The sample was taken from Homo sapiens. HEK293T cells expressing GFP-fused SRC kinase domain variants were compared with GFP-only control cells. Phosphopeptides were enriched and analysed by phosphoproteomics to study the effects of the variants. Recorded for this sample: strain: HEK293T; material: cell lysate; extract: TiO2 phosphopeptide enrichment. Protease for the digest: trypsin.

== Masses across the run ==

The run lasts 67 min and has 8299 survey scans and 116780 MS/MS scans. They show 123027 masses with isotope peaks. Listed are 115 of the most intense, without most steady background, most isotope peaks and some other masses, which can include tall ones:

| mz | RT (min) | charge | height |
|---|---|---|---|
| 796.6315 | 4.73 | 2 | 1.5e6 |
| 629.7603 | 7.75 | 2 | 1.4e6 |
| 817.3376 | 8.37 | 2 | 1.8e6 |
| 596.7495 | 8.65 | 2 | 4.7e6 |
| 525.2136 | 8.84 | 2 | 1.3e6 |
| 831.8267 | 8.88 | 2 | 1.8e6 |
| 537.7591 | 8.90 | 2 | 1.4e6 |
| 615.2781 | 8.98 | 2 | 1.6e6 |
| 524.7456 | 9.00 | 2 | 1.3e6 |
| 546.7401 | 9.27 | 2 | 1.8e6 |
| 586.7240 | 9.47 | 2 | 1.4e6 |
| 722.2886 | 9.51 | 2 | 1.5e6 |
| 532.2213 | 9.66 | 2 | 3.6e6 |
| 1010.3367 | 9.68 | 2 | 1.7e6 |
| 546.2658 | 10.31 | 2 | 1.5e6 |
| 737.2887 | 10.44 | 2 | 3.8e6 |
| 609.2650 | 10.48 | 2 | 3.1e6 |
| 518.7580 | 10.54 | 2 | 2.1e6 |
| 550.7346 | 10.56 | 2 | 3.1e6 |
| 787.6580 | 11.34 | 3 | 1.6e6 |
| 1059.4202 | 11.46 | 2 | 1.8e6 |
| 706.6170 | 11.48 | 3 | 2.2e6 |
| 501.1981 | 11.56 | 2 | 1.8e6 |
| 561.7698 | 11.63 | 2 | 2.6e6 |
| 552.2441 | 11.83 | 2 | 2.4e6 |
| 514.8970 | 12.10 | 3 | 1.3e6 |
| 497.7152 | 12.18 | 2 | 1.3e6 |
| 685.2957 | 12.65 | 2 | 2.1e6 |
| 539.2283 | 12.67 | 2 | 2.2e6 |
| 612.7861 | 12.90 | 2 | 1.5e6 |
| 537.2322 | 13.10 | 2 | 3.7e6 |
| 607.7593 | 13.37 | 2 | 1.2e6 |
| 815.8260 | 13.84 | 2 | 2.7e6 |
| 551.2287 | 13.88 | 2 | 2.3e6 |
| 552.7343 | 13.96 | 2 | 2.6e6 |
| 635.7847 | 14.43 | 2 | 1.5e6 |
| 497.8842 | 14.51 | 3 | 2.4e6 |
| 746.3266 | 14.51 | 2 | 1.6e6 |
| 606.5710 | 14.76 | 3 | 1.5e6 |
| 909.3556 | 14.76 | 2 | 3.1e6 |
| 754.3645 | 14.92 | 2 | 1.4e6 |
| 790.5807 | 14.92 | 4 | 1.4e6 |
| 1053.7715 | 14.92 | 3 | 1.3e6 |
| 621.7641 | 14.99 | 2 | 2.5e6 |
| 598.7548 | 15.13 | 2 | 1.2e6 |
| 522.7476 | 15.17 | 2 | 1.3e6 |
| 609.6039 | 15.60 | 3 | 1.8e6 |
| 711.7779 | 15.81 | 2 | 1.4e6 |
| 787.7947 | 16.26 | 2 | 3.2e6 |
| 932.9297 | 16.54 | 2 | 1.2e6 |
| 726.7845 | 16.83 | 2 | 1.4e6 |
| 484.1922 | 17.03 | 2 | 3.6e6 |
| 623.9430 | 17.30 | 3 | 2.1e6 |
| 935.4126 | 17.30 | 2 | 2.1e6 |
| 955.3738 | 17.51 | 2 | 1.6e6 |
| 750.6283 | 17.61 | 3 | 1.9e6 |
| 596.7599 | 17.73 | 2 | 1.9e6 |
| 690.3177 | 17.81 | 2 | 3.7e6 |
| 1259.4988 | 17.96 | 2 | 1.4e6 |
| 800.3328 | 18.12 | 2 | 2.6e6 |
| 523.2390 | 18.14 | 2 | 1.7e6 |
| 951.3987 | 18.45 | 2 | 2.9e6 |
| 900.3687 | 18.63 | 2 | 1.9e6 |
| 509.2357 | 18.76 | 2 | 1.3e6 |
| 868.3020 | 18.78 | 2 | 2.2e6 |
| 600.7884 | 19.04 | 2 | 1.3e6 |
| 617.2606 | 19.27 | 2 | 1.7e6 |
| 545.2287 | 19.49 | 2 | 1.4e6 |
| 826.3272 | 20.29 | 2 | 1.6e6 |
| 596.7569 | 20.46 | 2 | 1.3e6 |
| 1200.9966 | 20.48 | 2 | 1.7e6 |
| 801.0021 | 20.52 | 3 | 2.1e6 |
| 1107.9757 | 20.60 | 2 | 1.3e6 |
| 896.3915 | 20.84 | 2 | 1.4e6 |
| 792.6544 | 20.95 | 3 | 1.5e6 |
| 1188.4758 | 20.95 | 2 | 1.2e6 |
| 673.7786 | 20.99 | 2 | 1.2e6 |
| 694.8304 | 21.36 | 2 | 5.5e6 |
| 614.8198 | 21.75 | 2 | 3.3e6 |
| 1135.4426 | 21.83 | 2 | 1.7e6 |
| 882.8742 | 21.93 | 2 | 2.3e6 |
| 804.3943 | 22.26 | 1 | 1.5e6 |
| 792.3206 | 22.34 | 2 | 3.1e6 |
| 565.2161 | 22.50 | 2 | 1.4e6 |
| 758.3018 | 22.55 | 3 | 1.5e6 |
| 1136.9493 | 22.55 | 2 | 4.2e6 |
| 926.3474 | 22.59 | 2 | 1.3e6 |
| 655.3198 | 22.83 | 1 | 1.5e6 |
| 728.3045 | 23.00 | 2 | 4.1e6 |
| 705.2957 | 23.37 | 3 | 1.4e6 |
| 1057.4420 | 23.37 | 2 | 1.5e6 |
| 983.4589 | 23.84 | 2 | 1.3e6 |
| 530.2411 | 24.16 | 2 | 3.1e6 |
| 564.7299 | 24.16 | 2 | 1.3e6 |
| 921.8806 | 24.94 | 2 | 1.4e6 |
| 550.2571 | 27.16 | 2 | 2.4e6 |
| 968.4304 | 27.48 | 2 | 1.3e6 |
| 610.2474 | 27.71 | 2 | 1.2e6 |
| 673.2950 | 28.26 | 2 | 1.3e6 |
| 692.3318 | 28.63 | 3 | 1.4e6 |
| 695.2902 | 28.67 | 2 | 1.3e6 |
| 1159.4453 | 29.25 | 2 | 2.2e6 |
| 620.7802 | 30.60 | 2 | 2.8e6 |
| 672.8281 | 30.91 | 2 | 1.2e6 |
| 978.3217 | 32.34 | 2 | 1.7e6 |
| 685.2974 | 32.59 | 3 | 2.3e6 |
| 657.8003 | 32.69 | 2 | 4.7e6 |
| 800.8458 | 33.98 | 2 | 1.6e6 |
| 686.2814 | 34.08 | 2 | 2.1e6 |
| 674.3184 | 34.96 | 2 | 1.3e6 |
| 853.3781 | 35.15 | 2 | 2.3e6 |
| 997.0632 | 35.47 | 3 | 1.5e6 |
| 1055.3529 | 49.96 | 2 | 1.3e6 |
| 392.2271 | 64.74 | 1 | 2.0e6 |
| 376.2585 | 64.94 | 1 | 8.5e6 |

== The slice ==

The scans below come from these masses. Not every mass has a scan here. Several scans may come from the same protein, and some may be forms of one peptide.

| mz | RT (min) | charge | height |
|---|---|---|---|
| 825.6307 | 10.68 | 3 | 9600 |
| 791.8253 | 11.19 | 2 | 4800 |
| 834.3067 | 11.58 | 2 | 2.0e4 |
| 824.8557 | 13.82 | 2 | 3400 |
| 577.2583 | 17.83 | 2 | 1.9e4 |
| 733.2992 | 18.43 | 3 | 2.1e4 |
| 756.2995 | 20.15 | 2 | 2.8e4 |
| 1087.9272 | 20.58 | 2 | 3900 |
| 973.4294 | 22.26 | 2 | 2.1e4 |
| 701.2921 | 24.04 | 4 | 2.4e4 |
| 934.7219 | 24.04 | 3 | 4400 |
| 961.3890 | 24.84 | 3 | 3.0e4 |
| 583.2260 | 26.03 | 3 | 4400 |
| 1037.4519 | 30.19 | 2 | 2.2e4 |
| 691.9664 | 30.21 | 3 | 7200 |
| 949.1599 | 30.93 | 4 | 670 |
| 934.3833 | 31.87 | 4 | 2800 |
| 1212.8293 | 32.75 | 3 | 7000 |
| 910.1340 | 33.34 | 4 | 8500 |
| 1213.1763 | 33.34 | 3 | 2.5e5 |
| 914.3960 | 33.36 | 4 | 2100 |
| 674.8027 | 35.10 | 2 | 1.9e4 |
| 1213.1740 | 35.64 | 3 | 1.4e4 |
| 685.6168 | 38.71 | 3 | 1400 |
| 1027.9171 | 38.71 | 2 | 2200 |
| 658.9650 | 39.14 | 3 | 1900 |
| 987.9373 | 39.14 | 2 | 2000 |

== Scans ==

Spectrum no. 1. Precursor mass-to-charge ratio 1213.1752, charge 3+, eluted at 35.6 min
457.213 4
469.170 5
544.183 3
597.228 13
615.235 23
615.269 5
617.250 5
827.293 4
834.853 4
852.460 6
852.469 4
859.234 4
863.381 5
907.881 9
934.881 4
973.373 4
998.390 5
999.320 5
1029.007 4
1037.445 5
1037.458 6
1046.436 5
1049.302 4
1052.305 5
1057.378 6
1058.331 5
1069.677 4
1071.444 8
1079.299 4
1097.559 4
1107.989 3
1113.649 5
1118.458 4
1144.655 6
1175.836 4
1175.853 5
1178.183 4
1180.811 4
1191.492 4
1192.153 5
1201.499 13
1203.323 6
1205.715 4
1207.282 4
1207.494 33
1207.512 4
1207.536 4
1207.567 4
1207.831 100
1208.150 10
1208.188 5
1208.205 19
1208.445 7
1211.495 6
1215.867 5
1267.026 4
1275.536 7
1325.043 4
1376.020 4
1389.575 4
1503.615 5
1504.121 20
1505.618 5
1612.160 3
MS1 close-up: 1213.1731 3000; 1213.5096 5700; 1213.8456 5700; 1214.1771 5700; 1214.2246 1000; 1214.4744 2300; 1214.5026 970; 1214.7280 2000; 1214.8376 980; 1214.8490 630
Annotation:
parent-NH3+++: 1207.494
b7-NH3: 615.235
b11-NH3: 1071.444
y24++: 1275.536
y23++: 1211.495
y8: 852.460
y28++: 1503.615
y25++: 1325.043
y18++: 934.881
y26++: 1389.575
y11: 1097.559
y24-NH3++: 1267.026
y21++: 1118.458
Proposed peptides:
- QGSGSSQPMEVQEGYGFGSGDDPY(+79.97)SSAEPHVSGVK, probability 75%
- QGSGSSQPMEVQEGY(+79.97)GFGSGDDPYSSAEPHVSGVK, probability 5%

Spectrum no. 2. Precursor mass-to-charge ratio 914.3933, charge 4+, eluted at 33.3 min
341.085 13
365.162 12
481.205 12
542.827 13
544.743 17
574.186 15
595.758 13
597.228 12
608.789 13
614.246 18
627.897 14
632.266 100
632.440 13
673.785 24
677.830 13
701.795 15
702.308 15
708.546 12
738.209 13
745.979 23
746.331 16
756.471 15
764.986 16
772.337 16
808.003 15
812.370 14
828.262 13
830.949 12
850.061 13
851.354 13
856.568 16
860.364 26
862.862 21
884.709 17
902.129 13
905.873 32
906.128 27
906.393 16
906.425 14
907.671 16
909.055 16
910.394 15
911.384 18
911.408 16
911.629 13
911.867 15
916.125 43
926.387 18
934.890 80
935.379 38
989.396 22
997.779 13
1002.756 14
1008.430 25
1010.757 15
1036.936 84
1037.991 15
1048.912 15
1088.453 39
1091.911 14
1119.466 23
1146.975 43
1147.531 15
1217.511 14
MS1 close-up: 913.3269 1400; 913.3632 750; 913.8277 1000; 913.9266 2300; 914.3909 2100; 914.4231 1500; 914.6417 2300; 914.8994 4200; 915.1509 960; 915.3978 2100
Annotation:
b7: 632.266
y20++: 1036.936
y18++: 934.890
y22++: 1146.975
y19++: 1008.430
y21+++: 745.979
y16++: 862.862
y18-NH3++: 926.387
y22+++: 764.986
y23+++: 808.003
Proposed peptides:
- QGSGSSQPM(+15.99)EVQEGYGFGSGDDPY(+79.97)SSAEPHVSGVK at M+1, probability 80%

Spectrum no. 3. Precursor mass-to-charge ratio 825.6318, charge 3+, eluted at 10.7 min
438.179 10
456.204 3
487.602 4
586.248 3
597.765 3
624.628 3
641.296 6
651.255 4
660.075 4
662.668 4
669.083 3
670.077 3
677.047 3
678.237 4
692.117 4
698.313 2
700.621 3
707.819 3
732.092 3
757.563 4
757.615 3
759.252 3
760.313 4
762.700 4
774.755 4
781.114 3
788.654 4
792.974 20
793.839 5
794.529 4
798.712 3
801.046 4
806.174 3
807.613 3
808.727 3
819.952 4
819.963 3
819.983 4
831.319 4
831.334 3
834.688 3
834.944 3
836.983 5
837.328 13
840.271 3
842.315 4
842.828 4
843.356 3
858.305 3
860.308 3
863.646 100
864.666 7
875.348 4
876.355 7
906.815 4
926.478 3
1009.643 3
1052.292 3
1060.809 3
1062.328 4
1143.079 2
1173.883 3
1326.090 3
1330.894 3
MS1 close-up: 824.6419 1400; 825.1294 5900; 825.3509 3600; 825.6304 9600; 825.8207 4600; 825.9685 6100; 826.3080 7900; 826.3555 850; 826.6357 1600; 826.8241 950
Annotation: -
Proposed peptides: none found

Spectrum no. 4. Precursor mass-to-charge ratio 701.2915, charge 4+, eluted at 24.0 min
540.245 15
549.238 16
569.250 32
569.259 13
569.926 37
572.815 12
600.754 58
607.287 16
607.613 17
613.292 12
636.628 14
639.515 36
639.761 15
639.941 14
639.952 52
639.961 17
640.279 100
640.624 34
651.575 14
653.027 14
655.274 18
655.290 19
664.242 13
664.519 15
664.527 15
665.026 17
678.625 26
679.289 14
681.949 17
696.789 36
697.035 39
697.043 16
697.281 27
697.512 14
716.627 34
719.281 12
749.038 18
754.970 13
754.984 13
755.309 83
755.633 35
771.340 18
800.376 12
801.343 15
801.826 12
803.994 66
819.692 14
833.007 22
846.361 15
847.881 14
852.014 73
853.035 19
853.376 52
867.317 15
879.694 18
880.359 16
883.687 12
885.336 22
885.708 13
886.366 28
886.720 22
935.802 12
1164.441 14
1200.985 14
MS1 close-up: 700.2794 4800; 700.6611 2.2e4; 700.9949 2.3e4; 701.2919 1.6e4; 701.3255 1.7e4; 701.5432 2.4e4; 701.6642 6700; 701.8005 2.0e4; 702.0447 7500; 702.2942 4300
Annotation:
y21+++: 852.014
y19+++: 803.994
y9++: 600.754
y13++: 853.376
y15+++: 639.952
parent-NH3++++: 697.035
parent-H2O++++: 696.789
y17+++: 716.627
y13+++: 569.250
parent-NH3++++ 13C: 697.281
y20+++: 833.007
b8: 885.336
b6: 655.274
parent-H2O++++ 13C: 697.043
b5: 540.245
b8-H2O: 867.317
y22++++: 664.527
y18+++: 754.970
y22+++: 885.708
b14++: 801.826
Proposed peptides:
- FTGSFDDDPDPHRDPY(+79.97)GEEVDRR, probability 90%

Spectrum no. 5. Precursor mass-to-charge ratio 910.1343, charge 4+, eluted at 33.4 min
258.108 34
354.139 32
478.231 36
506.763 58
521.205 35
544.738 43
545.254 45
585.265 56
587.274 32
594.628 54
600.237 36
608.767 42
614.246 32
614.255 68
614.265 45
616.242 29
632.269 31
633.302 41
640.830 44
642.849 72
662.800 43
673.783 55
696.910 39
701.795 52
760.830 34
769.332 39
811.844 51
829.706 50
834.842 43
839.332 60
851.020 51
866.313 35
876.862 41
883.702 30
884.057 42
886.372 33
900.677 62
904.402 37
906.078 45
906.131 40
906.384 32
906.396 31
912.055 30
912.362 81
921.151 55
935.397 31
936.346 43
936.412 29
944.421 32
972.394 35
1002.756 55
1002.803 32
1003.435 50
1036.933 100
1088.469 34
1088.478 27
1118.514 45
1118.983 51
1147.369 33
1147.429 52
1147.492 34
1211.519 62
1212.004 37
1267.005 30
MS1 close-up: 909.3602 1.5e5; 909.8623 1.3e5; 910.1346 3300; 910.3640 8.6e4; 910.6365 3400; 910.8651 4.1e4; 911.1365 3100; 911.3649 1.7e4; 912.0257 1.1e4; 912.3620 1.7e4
Annotation:
y20++: 1036.933
b7-H2O: 614.255
y23++: 1211.519
y28+++: 1002.756
b11: 1088.469
y17++: 906.384
b7: 632.269
y24-NH3++: 1267.005
y25+++: 883.702
Proposed peptides:
- QGSGSSQPMEVQEGYGFGSGDDPY(+79.97)SSAEPHVSGVK, probability 60%

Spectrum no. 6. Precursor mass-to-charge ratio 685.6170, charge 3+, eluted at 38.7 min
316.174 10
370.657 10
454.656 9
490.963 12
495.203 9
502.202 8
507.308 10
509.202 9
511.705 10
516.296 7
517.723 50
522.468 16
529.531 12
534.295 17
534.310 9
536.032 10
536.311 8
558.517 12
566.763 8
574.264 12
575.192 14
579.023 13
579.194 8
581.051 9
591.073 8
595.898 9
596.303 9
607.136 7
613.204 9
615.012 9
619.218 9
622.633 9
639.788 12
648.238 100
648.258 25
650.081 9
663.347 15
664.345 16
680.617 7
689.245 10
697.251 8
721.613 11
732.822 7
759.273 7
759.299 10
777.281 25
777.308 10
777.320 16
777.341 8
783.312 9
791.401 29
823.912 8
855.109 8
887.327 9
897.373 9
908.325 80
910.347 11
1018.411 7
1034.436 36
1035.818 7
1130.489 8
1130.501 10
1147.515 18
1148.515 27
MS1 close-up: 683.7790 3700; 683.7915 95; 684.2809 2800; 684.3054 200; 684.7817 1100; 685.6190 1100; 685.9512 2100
Annotation:
y5: 648.238
y7: 908.325
b8++: 517.723
b8: 1034.436
b7: 791.401
y6: 777.281
b9: 1147.515
b6: 663.347
b10++: 639.788
b9++: 574.264
b3-H2O: 316.174
b5: 534.310
b8-NH3++: 509.202
y7++: 454.656
b9-NH3: 1130.489
y8-H2O++: 502.202
b12++: 732.822
y6-H2O: 759.273
b5-H2O: 516.296
Proposed peptides:
- HPVSLEQY(+79.97)LMEGSY(+79.97)NK, probability 98%

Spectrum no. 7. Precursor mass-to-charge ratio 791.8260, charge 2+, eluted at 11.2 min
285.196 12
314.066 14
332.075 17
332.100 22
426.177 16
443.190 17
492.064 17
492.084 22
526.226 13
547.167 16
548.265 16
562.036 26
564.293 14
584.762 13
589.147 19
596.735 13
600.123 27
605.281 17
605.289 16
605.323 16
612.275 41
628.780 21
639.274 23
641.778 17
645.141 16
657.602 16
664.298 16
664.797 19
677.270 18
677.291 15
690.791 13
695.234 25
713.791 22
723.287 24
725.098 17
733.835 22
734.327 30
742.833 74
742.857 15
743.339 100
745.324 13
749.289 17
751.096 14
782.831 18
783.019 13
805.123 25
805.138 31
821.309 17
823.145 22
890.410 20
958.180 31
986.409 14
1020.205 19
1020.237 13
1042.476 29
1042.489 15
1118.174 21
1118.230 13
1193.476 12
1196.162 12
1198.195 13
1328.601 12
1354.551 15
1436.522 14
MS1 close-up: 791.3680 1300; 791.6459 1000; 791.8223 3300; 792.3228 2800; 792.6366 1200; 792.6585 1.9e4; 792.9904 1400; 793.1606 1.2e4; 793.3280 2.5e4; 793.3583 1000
Annotation:
parent-H3PO4++ 13C: 743.339
parent-H3PO4++: 742.833
y8: 734.327
y12: 1042.476
b8: 695.234
y15++: 677.270
b6-H3PO4: 443.190
y6: 548.265
y7: 605.289
b17: 1436.522
y13-NH3++: 596.735
y14-H3PO4++: 584.762
Proposed peptides:
- SAASGS(+79.97)PGPGEGSAGGEK, probability 75%

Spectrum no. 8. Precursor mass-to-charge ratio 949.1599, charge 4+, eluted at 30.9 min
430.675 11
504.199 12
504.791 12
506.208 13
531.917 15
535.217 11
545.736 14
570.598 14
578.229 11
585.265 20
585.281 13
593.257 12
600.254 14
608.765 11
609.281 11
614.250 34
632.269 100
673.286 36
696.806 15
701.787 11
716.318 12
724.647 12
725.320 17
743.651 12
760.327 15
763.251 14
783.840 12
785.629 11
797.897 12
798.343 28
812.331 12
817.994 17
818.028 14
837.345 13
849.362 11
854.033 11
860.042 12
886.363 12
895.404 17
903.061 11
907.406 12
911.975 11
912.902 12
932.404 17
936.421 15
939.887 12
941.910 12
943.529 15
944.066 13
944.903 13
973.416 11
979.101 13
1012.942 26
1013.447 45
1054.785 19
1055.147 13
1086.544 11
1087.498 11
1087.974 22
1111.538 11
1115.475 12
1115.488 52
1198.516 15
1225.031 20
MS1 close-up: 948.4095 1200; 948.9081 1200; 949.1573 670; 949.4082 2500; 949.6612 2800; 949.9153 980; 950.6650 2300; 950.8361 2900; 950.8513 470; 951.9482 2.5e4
Annotation:
b7: 632.269
y19++ 13C: 1013.447
b7-H2O: 614.250
y19++: 1012.942
y23++: 1225.031
y29+++: 1054.785
y17-NH3++: 932.404
b12-H2O: 1198.516
y14+++: 531.917
parent-NH3++++: 944.903
y20+++: 724.647
y24+++: 860.042
y21+++: 743.651
y9++: 504.791
b6: 504.199
Proposed peptides:
- QGSGSSQPMEVQEGYGFGSGDDPY(+79.97)SSAEPHVSGVKR, probability 80%

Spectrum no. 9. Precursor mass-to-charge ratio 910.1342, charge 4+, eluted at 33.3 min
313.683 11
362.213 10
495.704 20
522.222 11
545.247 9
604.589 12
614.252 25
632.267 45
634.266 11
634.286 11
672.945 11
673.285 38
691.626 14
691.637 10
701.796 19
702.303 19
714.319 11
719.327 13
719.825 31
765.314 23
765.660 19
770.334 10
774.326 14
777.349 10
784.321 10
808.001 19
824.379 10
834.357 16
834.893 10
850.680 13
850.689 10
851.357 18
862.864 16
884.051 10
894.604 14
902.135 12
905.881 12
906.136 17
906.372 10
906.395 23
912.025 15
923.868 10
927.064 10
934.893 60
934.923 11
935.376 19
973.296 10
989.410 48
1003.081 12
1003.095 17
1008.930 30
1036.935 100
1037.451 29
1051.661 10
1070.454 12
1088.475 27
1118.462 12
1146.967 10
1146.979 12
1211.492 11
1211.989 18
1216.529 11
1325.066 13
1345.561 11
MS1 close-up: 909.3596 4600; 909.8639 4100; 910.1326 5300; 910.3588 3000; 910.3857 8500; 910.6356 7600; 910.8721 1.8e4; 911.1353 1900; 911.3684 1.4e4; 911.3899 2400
Annotation:
y20++: 1036.935
y18++: 934.893
b10: 989.410
b7: 632.267
b11: 1088.475
b7-H2O: 614.252
parent-NH3++++ 13C2: 906.395
y23+++: 808.001
y23++ 13C: 1211.989
parent-NH3++++ 13C: 906.136
y16++: 862.864
y15++: 834.357
y20+++: 691.626
y13++: 719.327
y25++: 1325.066
b11-H2O: 1070.454
y22++: 1146.979
parent-NH3++++: 905.881
y21++: 1118.462
y17+++: 604.589
b12: 1216.529
int PMEVQE: 714.319
b13: 1345.561
y6++: 313.683
y23++: 1211.492
y24+++: 850.689
y7++: 362.213
y17++: 906.372
Proposed peptides:
- QGSGSSQPMEVQEGYGFGSGDDPY(+79.97)SSAEPHVSGVK, probability 90%

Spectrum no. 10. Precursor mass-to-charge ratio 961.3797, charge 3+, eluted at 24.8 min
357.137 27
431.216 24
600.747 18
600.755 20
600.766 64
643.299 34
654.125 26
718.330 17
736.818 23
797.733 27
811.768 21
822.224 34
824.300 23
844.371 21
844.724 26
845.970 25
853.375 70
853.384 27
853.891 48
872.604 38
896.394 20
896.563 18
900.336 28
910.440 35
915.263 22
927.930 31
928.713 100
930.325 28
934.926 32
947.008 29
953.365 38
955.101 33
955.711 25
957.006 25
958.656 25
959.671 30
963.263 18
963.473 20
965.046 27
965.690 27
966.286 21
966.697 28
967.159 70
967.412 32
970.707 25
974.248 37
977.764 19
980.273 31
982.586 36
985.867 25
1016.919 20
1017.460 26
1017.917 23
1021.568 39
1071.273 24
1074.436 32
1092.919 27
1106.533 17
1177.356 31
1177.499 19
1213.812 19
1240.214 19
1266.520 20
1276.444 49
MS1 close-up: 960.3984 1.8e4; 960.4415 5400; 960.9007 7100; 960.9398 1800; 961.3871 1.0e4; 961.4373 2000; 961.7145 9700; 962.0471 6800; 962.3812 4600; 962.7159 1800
Annotation:
parent-H3PO4+++: 928.713
y13++: 853.375
b21++: 1276.444
y17++: 1074.436
b10: 1177.356
parent-NH3+++: 955.711
y13-H2O++: 844.371
y16++: 1016.919
y9++: 600.755
Proposed peptides:
- FTGS(+79.97)FDDDPDPHRDPY(+79.97)GEEVDRR, probability 40%
- FT(+79.97)GSFDDDPDPHRDPY(+79.97)GEEVDRR, probability 20%

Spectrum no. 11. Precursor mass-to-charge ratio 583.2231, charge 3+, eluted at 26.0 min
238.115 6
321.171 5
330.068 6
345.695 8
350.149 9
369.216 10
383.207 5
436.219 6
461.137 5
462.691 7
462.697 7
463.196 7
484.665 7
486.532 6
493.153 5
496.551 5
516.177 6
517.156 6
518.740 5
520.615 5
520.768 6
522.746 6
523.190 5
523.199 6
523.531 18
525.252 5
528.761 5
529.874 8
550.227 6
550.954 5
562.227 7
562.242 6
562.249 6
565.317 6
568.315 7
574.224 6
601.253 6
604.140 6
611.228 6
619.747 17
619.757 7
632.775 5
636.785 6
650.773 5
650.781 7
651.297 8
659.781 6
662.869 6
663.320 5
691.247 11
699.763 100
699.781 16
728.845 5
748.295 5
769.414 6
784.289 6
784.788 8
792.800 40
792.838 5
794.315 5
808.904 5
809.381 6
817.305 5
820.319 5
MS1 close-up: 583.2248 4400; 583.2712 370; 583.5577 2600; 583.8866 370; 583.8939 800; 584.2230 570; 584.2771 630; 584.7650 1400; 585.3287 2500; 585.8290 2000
Annotation:
y10++: 699.763
y11++: 792.800
y9++: 619.747
y10-NH3++: 691.247
b2: 350.149
y11-NH3++ 13C: 784.788
y8++: 562.227
y11-NH3++: 784.289
y4: 565.317
y9-NH3++: 611.228
y5-NH3: 663.320
Proposed peptides:
- YWC(+57.02)DAEY(+79.97)DAYRR, probability 80%
- YWC(+57.02)DAEYDAY(+79.97)RR, probability 10%

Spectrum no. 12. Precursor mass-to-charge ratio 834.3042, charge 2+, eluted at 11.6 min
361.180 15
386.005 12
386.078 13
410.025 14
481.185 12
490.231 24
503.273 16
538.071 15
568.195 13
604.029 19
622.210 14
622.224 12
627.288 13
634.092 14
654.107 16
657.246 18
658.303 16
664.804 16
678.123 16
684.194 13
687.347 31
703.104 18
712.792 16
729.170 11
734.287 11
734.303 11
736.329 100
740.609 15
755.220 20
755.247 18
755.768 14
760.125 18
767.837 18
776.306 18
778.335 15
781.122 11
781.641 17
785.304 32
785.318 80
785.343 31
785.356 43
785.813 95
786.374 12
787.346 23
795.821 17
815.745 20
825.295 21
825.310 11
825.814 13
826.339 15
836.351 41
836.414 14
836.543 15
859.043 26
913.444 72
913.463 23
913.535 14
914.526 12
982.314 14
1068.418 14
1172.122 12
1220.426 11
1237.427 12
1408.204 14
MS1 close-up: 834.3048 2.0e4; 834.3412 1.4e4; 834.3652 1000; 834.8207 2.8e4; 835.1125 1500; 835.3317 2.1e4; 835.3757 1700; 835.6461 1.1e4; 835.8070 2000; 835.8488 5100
Annotation:
parent-H3PO4++ 13C: 785.813
parent-H3PO4++: 785.318
y4: 490.231
parent-H2O++: 825.295
y3: 361.180
y6: 734.287
Proposed peptides:
- ASVRGS(+79.97)S(+79.97)EEDEDAR, probability 20%
- AS(+79.97)VRGSS(+79.97)EEDEDAR, probability 20%
- AS(+79.97)VRGS(+79.97)SEEDEDAR, probability 20%

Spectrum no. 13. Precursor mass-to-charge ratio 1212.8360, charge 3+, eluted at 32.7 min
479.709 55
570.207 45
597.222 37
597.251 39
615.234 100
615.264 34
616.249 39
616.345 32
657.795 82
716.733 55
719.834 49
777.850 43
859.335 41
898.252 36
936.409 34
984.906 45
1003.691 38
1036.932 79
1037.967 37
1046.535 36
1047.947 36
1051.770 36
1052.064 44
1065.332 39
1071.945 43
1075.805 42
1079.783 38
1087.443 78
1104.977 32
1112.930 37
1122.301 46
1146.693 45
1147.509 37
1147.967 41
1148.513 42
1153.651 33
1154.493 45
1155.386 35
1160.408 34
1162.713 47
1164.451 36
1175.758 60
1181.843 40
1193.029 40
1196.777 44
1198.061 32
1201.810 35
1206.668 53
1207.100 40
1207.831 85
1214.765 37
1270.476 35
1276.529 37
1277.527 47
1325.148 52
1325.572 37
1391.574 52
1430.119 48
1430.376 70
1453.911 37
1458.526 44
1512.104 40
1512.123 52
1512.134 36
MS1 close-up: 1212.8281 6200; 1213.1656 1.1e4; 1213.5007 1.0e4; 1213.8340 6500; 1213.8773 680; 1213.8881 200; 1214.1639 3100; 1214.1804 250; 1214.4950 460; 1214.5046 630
Annotation:
b7: 615.234
y20++: 1036.932
b11: 1087.443
b9: 859.335
b7-H2O: 597.222
Proposed peptides:
- (-17.03)-QGSGSSQPM(+15.99)EVQEGYGFGSGDDPY(+79.97)SSAEPHVSGVK, probability 50%

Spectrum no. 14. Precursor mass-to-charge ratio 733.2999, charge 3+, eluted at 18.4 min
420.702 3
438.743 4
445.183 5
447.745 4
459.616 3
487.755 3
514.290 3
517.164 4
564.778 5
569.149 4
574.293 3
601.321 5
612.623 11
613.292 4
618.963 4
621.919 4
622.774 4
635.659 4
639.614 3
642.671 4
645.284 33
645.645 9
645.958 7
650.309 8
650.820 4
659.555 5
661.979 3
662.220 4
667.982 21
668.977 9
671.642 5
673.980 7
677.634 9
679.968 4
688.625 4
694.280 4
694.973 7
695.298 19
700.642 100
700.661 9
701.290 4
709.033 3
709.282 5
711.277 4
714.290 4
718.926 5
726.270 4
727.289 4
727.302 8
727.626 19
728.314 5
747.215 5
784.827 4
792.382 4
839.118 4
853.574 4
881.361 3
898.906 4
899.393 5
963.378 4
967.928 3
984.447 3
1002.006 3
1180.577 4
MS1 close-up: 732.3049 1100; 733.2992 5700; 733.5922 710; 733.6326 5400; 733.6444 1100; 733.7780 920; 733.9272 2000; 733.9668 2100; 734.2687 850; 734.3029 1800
Annotation:
parent-H3PO4+++: 700.642
y15+++: 645.284
parent-NH3+++: 727.626
y16+++: 677.634
y10++: 650.309
y10-H3PO4++: 601.321
y7-H3PO4++: 438.743
parent-H2O+++: 727.289
y14++: 898.906
y13-H3PO4++: 792.382
y4: 514.290
Proposed peptides:
- S(+79.97)PHDSKS(+79.97)PLDHRS(+79.97)PLER, probability 30%
- S(+79.97)PHDS(+79.97)KSPLDHRS(+79.97)PLER, probability 10%
- SPHDS(+79.97)KS(+79.97)PLDHRS(+79.97)PLER, probability 5%

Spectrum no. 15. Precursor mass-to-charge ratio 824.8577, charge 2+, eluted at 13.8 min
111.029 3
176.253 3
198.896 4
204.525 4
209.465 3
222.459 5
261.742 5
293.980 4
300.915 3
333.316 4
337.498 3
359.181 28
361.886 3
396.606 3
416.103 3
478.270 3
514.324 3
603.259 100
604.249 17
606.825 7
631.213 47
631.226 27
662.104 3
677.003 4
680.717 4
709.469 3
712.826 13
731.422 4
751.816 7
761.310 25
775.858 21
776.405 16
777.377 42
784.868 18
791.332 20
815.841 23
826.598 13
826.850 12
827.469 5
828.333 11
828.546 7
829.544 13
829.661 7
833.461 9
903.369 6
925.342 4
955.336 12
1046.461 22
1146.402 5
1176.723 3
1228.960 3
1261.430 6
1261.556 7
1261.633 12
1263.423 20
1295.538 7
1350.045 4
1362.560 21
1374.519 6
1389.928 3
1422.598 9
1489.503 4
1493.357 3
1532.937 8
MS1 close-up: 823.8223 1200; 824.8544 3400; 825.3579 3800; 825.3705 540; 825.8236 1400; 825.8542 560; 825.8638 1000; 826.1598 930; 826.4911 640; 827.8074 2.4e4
Annotation:
b5: 603.259
b10++: 631.213
y8: 1046.461
b12++: 751.816
b11: 1374.519
b10: 1261.430
b8: 903.369
b9: 1146.402
Proposed peptides:
- MRAEDGENY(+79.97)DIKK, probability 98%

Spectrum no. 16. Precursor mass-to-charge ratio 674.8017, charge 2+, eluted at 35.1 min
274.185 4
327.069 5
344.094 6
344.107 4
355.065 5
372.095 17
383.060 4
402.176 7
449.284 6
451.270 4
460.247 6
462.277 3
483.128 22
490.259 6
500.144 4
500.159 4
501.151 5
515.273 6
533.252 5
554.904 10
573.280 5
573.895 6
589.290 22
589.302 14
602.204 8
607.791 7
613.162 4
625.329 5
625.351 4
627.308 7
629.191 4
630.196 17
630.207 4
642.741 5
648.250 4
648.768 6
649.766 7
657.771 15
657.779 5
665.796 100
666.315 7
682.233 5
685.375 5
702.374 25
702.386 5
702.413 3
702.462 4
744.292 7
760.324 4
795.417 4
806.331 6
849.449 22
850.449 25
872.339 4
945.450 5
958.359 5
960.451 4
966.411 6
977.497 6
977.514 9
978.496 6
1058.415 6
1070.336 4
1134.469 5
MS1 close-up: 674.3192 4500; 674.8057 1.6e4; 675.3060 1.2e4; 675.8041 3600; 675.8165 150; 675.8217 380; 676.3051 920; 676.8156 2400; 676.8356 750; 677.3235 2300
Annotation:
parent-H2O++: 665.796
y6: 702.374
y5: 589.290
b3-NH3: 483.128
y7: 849.449
b4-NH3: 630.196
b2: 372.095
y8 13C: 978.496
y8: 977.497
y4: 460.247
a2: 344.094
b2-NH3: 355.065
y2: 274.185
b3: 500.159
Proposed peptides:
- QY(+79.97)QFLEDAVR, probability 99%

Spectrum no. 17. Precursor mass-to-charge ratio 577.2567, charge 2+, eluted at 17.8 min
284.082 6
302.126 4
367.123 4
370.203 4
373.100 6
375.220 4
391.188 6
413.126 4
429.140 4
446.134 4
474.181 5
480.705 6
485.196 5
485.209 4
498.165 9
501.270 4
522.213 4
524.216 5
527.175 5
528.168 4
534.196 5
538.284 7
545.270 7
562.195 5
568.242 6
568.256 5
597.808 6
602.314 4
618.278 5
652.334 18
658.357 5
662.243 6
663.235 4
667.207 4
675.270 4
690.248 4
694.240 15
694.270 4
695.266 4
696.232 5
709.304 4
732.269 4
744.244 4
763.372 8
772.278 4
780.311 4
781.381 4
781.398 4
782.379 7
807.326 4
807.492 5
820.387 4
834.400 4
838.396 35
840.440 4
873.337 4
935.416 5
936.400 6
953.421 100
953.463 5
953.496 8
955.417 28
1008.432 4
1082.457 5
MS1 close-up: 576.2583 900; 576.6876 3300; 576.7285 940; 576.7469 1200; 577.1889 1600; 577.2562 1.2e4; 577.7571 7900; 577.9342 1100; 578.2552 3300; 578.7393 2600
Annotation:
y8: 953.421
y7: 838.396
y5: 652.334
y6-H2O: 763.372
y4: 538.284
y6++: 391.188
y8-NH3: 936.400
parent-H2O++: 568.242
y9: 1082.457
y8-H2O: 935.416
y3: 375.220
y7-H2O: 820.387
y6: 781.381
Proposed peptides:
- AEDGENYDIK, probability 99%

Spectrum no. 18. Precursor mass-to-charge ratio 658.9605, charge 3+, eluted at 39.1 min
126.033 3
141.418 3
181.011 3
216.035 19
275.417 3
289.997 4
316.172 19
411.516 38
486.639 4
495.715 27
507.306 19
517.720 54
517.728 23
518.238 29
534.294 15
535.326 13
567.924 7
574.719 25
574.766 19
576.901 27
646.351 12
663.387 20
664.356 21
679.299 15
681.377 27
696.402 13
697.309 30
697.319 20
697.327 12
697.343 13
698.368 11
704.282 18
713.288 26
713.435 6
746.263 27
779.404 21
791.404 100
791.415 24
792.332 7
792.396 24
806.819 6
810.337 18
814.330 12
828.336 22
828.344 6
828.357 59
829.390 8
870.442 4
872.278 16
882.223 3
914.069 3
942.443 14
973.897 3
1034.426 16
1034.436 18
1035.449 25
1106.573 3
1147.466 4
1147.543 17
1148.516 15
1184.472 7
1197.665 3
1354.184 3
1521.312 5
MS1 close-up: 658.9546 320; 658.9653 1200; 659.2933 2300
Relative to scan 6, this peptide measures about 79.97 Da lighter. The peaks in common include that scan's b7, b8 and b8++. Shifted by that mass: scan 6's y6 to 697.319, y7 to 828.357.
Annotation:
b7: 791.404
y7: 828.357
b8++: 517.720
y6: 697.319
b3-H2O: 316.172
y7-H2O: 810.337
b8: 1034.436
y6-H2O: 679.299
b5: 534.294
y9: 1184.472
Proposed peptides:
- HPVSLEQY(+79.97)LMEGSYNK, probability 90%

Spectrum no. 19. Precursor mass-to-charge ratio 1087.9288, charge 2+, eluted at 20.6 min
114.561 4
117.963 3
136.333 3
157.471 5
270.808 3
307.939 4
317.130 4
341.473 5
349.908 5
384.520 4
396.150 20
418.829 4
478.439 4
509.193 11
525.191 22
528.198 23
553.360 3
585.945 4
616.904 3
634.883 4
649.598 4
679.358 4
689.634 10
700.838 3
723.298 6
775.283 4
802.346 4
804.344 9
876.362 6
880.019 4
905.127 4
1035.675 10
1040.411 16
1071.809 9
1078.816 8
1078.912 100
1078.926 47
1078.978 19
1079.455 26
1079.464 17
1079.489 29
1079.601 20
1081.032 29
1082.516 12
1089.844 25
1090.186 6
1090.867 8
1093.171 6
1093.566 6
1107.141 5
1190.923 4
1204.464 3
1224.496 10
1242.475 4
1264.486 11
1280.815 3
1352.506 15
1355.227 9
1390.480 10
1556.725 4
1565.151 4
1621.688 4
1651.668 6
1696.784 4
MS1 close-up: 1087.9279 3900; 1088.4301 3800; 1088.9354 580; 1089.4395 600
Annotation:
parent-H2O++: 1078.926
b4: 525.191
b3: 396.150
b9: 1040.411
y10: 1264.486
b11-H2O: 1224.496
b6: 723.298
b11: 1242.475
Proposed peptides:
- EHEEPTTSEMAEETYS(+79.97)PK, probability 55%
- EHEEPTTSEMAEETY(+79.97)SPK, probability 25%
- EHEEPTTSEMAEET(+79.97)YSPK, probability 10%

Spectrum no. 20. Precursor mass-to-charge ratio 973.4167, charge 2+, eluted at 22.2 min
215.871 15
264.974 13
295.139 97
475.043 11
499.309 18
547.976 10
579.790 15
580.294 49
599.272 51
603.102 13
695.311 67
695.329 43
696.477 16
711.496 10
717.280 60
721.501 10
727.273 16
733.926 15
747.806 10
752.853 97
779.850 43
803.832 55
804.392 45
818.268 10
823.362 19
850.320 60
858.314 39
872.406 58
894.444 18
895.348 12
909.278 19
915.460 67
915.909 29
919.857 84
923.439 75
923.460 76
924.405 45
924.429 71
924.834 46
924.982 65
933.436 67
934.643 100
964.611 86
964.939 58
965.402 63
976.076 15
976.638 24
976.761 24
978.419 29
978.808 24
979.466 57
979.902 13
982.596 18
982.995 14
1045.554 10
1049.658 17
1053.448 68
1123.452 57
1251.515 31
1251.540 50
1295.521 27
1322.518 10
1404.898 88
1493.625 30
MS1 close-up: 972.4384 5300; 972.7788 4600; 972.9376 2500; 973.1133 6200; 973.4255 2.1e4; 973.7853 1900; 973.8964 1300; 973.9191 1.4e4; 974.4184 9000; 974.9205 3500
Annotation:
parent-H3PO4++: 924.429
b5: 695.311
y7: 965.402
y9: 1123.452
b4: 580.294
y11: 1251.515
b11: 1295.521
b7: 823.362
b13++: 747.806
Proposed peptides:
- YRPYDGAASAY(+79.97)AQNYR, probability 85%

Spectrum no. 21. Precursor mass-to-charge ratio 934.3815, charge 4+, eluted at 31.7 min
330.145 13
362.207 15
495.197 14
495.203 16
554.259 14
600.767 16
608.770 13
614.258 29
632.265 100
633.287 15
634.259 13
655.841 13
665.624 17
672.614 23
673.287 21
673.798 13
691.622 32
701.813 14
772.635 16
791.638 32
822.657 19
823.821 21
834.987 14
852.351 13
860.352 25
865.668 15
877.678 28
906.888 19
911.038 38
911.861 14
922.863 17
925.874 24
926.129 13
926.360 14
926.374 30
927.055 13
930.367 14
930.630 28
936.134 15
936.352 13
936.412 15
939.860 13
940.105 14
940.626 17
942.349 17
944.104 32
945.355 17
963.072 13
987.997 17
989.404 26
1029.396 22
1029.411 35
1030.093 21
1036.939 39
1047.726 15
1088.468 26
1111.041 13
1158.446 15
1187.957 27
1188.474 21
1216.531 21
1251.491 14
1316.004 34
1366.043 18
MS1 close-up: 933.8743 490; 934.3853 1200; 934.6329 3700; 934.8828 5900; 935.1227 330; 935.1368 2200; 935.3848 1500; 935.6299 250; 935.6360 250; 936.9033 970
Annotation: -
Proposed peptides: no peptide assigned

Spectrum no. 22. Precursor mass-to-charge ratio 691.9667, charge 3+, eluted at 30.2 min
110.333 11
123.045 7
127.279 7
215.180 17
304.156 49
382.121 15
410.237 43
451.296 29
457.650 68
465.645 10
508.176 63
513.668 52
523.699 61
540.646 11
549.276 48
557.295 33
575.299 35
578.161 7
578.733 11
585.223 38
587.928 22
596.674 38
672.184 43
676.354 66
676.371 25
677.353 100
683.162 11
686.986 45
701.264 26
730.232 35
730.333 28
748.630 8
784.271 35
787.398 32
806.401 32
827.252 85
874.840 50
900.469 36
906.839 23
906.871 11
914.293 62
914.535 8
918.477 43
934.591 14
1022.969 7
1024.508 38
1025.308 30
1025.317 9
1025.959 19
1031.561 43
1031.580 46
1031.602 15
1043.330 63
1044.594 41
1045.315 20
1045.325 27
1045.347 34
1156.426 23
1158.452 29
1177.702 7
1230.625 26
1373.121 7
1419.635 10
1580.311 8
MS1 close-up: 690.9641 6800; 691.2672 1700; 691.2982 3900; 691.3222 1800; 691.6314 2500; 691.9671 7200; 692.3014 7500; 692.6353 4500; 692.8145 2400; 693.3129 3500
Annotation:
b6: 827.252
b7++: 457.650
y6: 676.354
b8: 1043.330
b7: 914.293
y8: 918.477
y9: 1031.561
y8-H2O: 900.469
y5: 575.299
y5-H2O: 557.295
y7-H2O: 787.398
y11-NH3: 1230.625
b9: 1156.426
b15-H2O++: 906.871
b8-H2O: 1025.317
Proposed peptides:
- HC(+57.02)ASQY(+79.97)SELLETTETPK, probability 90%

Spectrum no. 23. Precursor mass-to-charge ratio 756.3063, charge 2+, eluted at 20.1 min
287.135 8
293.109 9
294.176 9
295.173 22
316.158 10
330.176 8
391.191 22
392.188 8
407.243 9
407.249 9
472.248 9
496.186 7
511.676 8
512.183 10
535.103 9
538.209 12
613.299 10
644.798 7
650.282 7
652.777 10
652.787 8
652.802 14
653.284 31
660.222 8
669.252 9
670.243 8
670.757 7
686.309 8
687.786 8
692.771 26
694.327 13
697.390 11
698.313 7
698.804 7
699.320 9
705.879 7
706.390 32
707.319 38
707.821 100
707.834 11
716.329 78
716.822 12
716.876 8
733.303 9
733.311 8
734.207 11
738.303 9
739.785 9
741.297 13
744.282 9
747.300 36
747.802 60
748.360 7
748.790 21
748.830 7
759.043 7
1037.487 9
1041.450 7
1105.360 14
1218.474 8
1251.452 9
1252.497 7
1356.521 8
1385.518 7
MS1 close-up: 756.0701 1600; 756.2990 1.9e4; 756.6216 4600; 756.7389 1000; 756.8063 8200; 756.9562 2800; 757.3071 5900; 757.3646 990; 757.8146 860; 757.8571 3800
Annotation:
parent-NH3++: 747.802
parent-H3PO4++: 707.319
parent-H2O++: 747.300
y3: 391.191
y7: 1105.360
b9++: 669.252
y4-H2O: 472.248
b3: 407.249
y5: 733.303
b6++: 511.676
y9++: 687.786
y9-H2O: 1356.521
b4: 650.282
Proposed peptides:
- HRIY(+79.97)EY(+79.97)VESR, probability 90%
- HRIY(+79.97)EYVES(+79.97)R, probability 5%

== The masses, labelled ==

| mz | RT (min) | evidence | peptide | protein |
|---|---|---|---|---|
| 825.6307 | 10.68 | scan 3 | unknown | - |
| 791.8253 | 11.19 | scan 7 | SAASGS(+79.97)PGPGEGSAGGEK (uncertain) | TRIM28, if the peptide is right |
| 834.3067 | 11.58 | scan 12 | ASVRGS(+79.97)S(+79.97)EEDEDAR (only a guess) | LEMD2, if the peptide is right |
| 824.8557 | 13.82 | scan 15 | MRAEDGENY(+79.97)DIKK | TBCA |
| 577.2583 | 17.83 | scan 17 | AEDGENYDIK | TBCA |
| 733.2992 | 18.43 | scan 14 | S(+79.97)PHDSKS(+79.97)PLDHRS(+79.97)PLER (only a guess) | CHD2, if the peptide is right |
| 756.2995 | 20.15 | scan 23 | HRIY(+79.97)EY(+79.97)VESR (site uncertain) | PRPF31 |
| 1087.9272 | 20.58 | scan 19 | EHEEPTTSEMAEETYS(+79.97)PK (site uncertain) | IGFBP5 |
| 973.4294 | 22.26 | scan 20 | YRPYDGAASAY(+79.97)AQNYR | SEC16A |
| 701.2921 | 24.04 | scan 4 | FTGSFDDDPDPHRDPY(+79.97)GEEVDRR | SEC16A |
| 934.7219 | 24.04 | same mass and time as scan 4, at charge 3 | FTGSFDDDPDPHRDPY(+79.97)GEEVDRR | SEC16A |
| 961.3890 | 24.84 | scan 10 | FTGS(+79.97)FDDDPDPHRDPY(+79.97)GEEVDRR (only a guess) | SEC16A, if the peptide is right |
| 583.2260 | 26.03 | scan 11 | YWC(+57.02)DAEY(+79.97)DAYRR (site uncertain) | SEC16A |
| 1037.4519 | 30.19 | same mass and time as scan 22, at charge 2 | HC(+57.02)ASQY(+79.97)SELLETTETPK | BRD8 |
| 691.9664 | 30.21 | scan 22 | HC(+57.02)ASQY(+79.97)SELLETTETPK | BRD8 |
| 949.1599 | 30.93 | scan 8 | QGSGSSQPMEVQEGYGFGSGDDPY(+79.97)SSAEPHVSGVKR (uncertain) | TRIM28, if the peptide is right |
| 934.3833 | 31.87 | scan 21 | unknown | - |
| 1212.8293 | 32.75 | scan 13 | (-17.03)-QGSGSSQPM(+15.99)EVQEGYGFGSGDDPY(+79.97)SSAEPHVSGVK (only a guess) | TRIM28, if the peptide is right |
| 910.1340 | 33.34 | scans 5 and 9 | QGSGSSQPMEVQEGYGFGSGDDPY(+79.97)SSAEPHVSGVK | TRIM28 |
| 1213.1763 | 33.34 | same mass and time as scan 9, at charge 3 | QGSGSSQPMEVQEGYGFGSGDDPY(+79.97)SSAEPHVSGVK | TRIM28 |
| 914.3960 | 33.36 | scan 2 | QGSGSSQPM(+15.99)EVQEGYGFGSGDDPY(+79.97)SSAEPHVSGVK at M+1 (uncertain) | TRIM28, if the peptide is right |
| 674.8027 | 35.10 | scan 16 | QY(+79.97)QFLEDAVR | TRIM28 |
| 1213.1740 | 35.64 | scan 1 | QGSGSSQPMEVQEGYGFGSGDDPY(+79.97)SSAEPHVSGVK (uncertain) | TRIM28, if the peptide is right |
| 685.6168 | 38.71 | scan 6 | HPVSLEQY(+79.97)LMEGSY(+79.97)NK | PSMD8 |
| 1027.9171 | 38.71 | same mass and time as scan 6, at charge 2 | HPVSLEQY(+79.97)LMEGSY(+79.97)NK | PSMD8 |
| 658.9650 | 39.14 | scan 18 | HPVSLEQY(+79.97)LMEGSYNK | PSMD8 |
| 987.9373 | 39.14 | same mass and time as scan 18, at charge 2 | HPVSLEQY(+79.97)LMEGSYNK | PSMD8 |

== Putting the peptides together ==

- Scans 4, 11 and 20: 3 peptides of Protein transport protein Sec16A (SEC16A, O15027). These scans cover residues 1199-1214, 1291-1302 and 1324-1346 of its 2357 residues. Scan 10 may belong here too.
- Scans 9 and 16: 2 peptides of Transcription intermediary factor 1-beta (TRIM28, Q13263). These scans cover residues 241-250 and 435-469 of its 835 residues. Scans 1, 2, 5, 7, 8 and 13 may belong here too.
- Scans 15 and 17: 2 peptides of Tubulin-specific chaperone A (TBCA, O75347). These scans cover residues 40-52 of its 108 residues.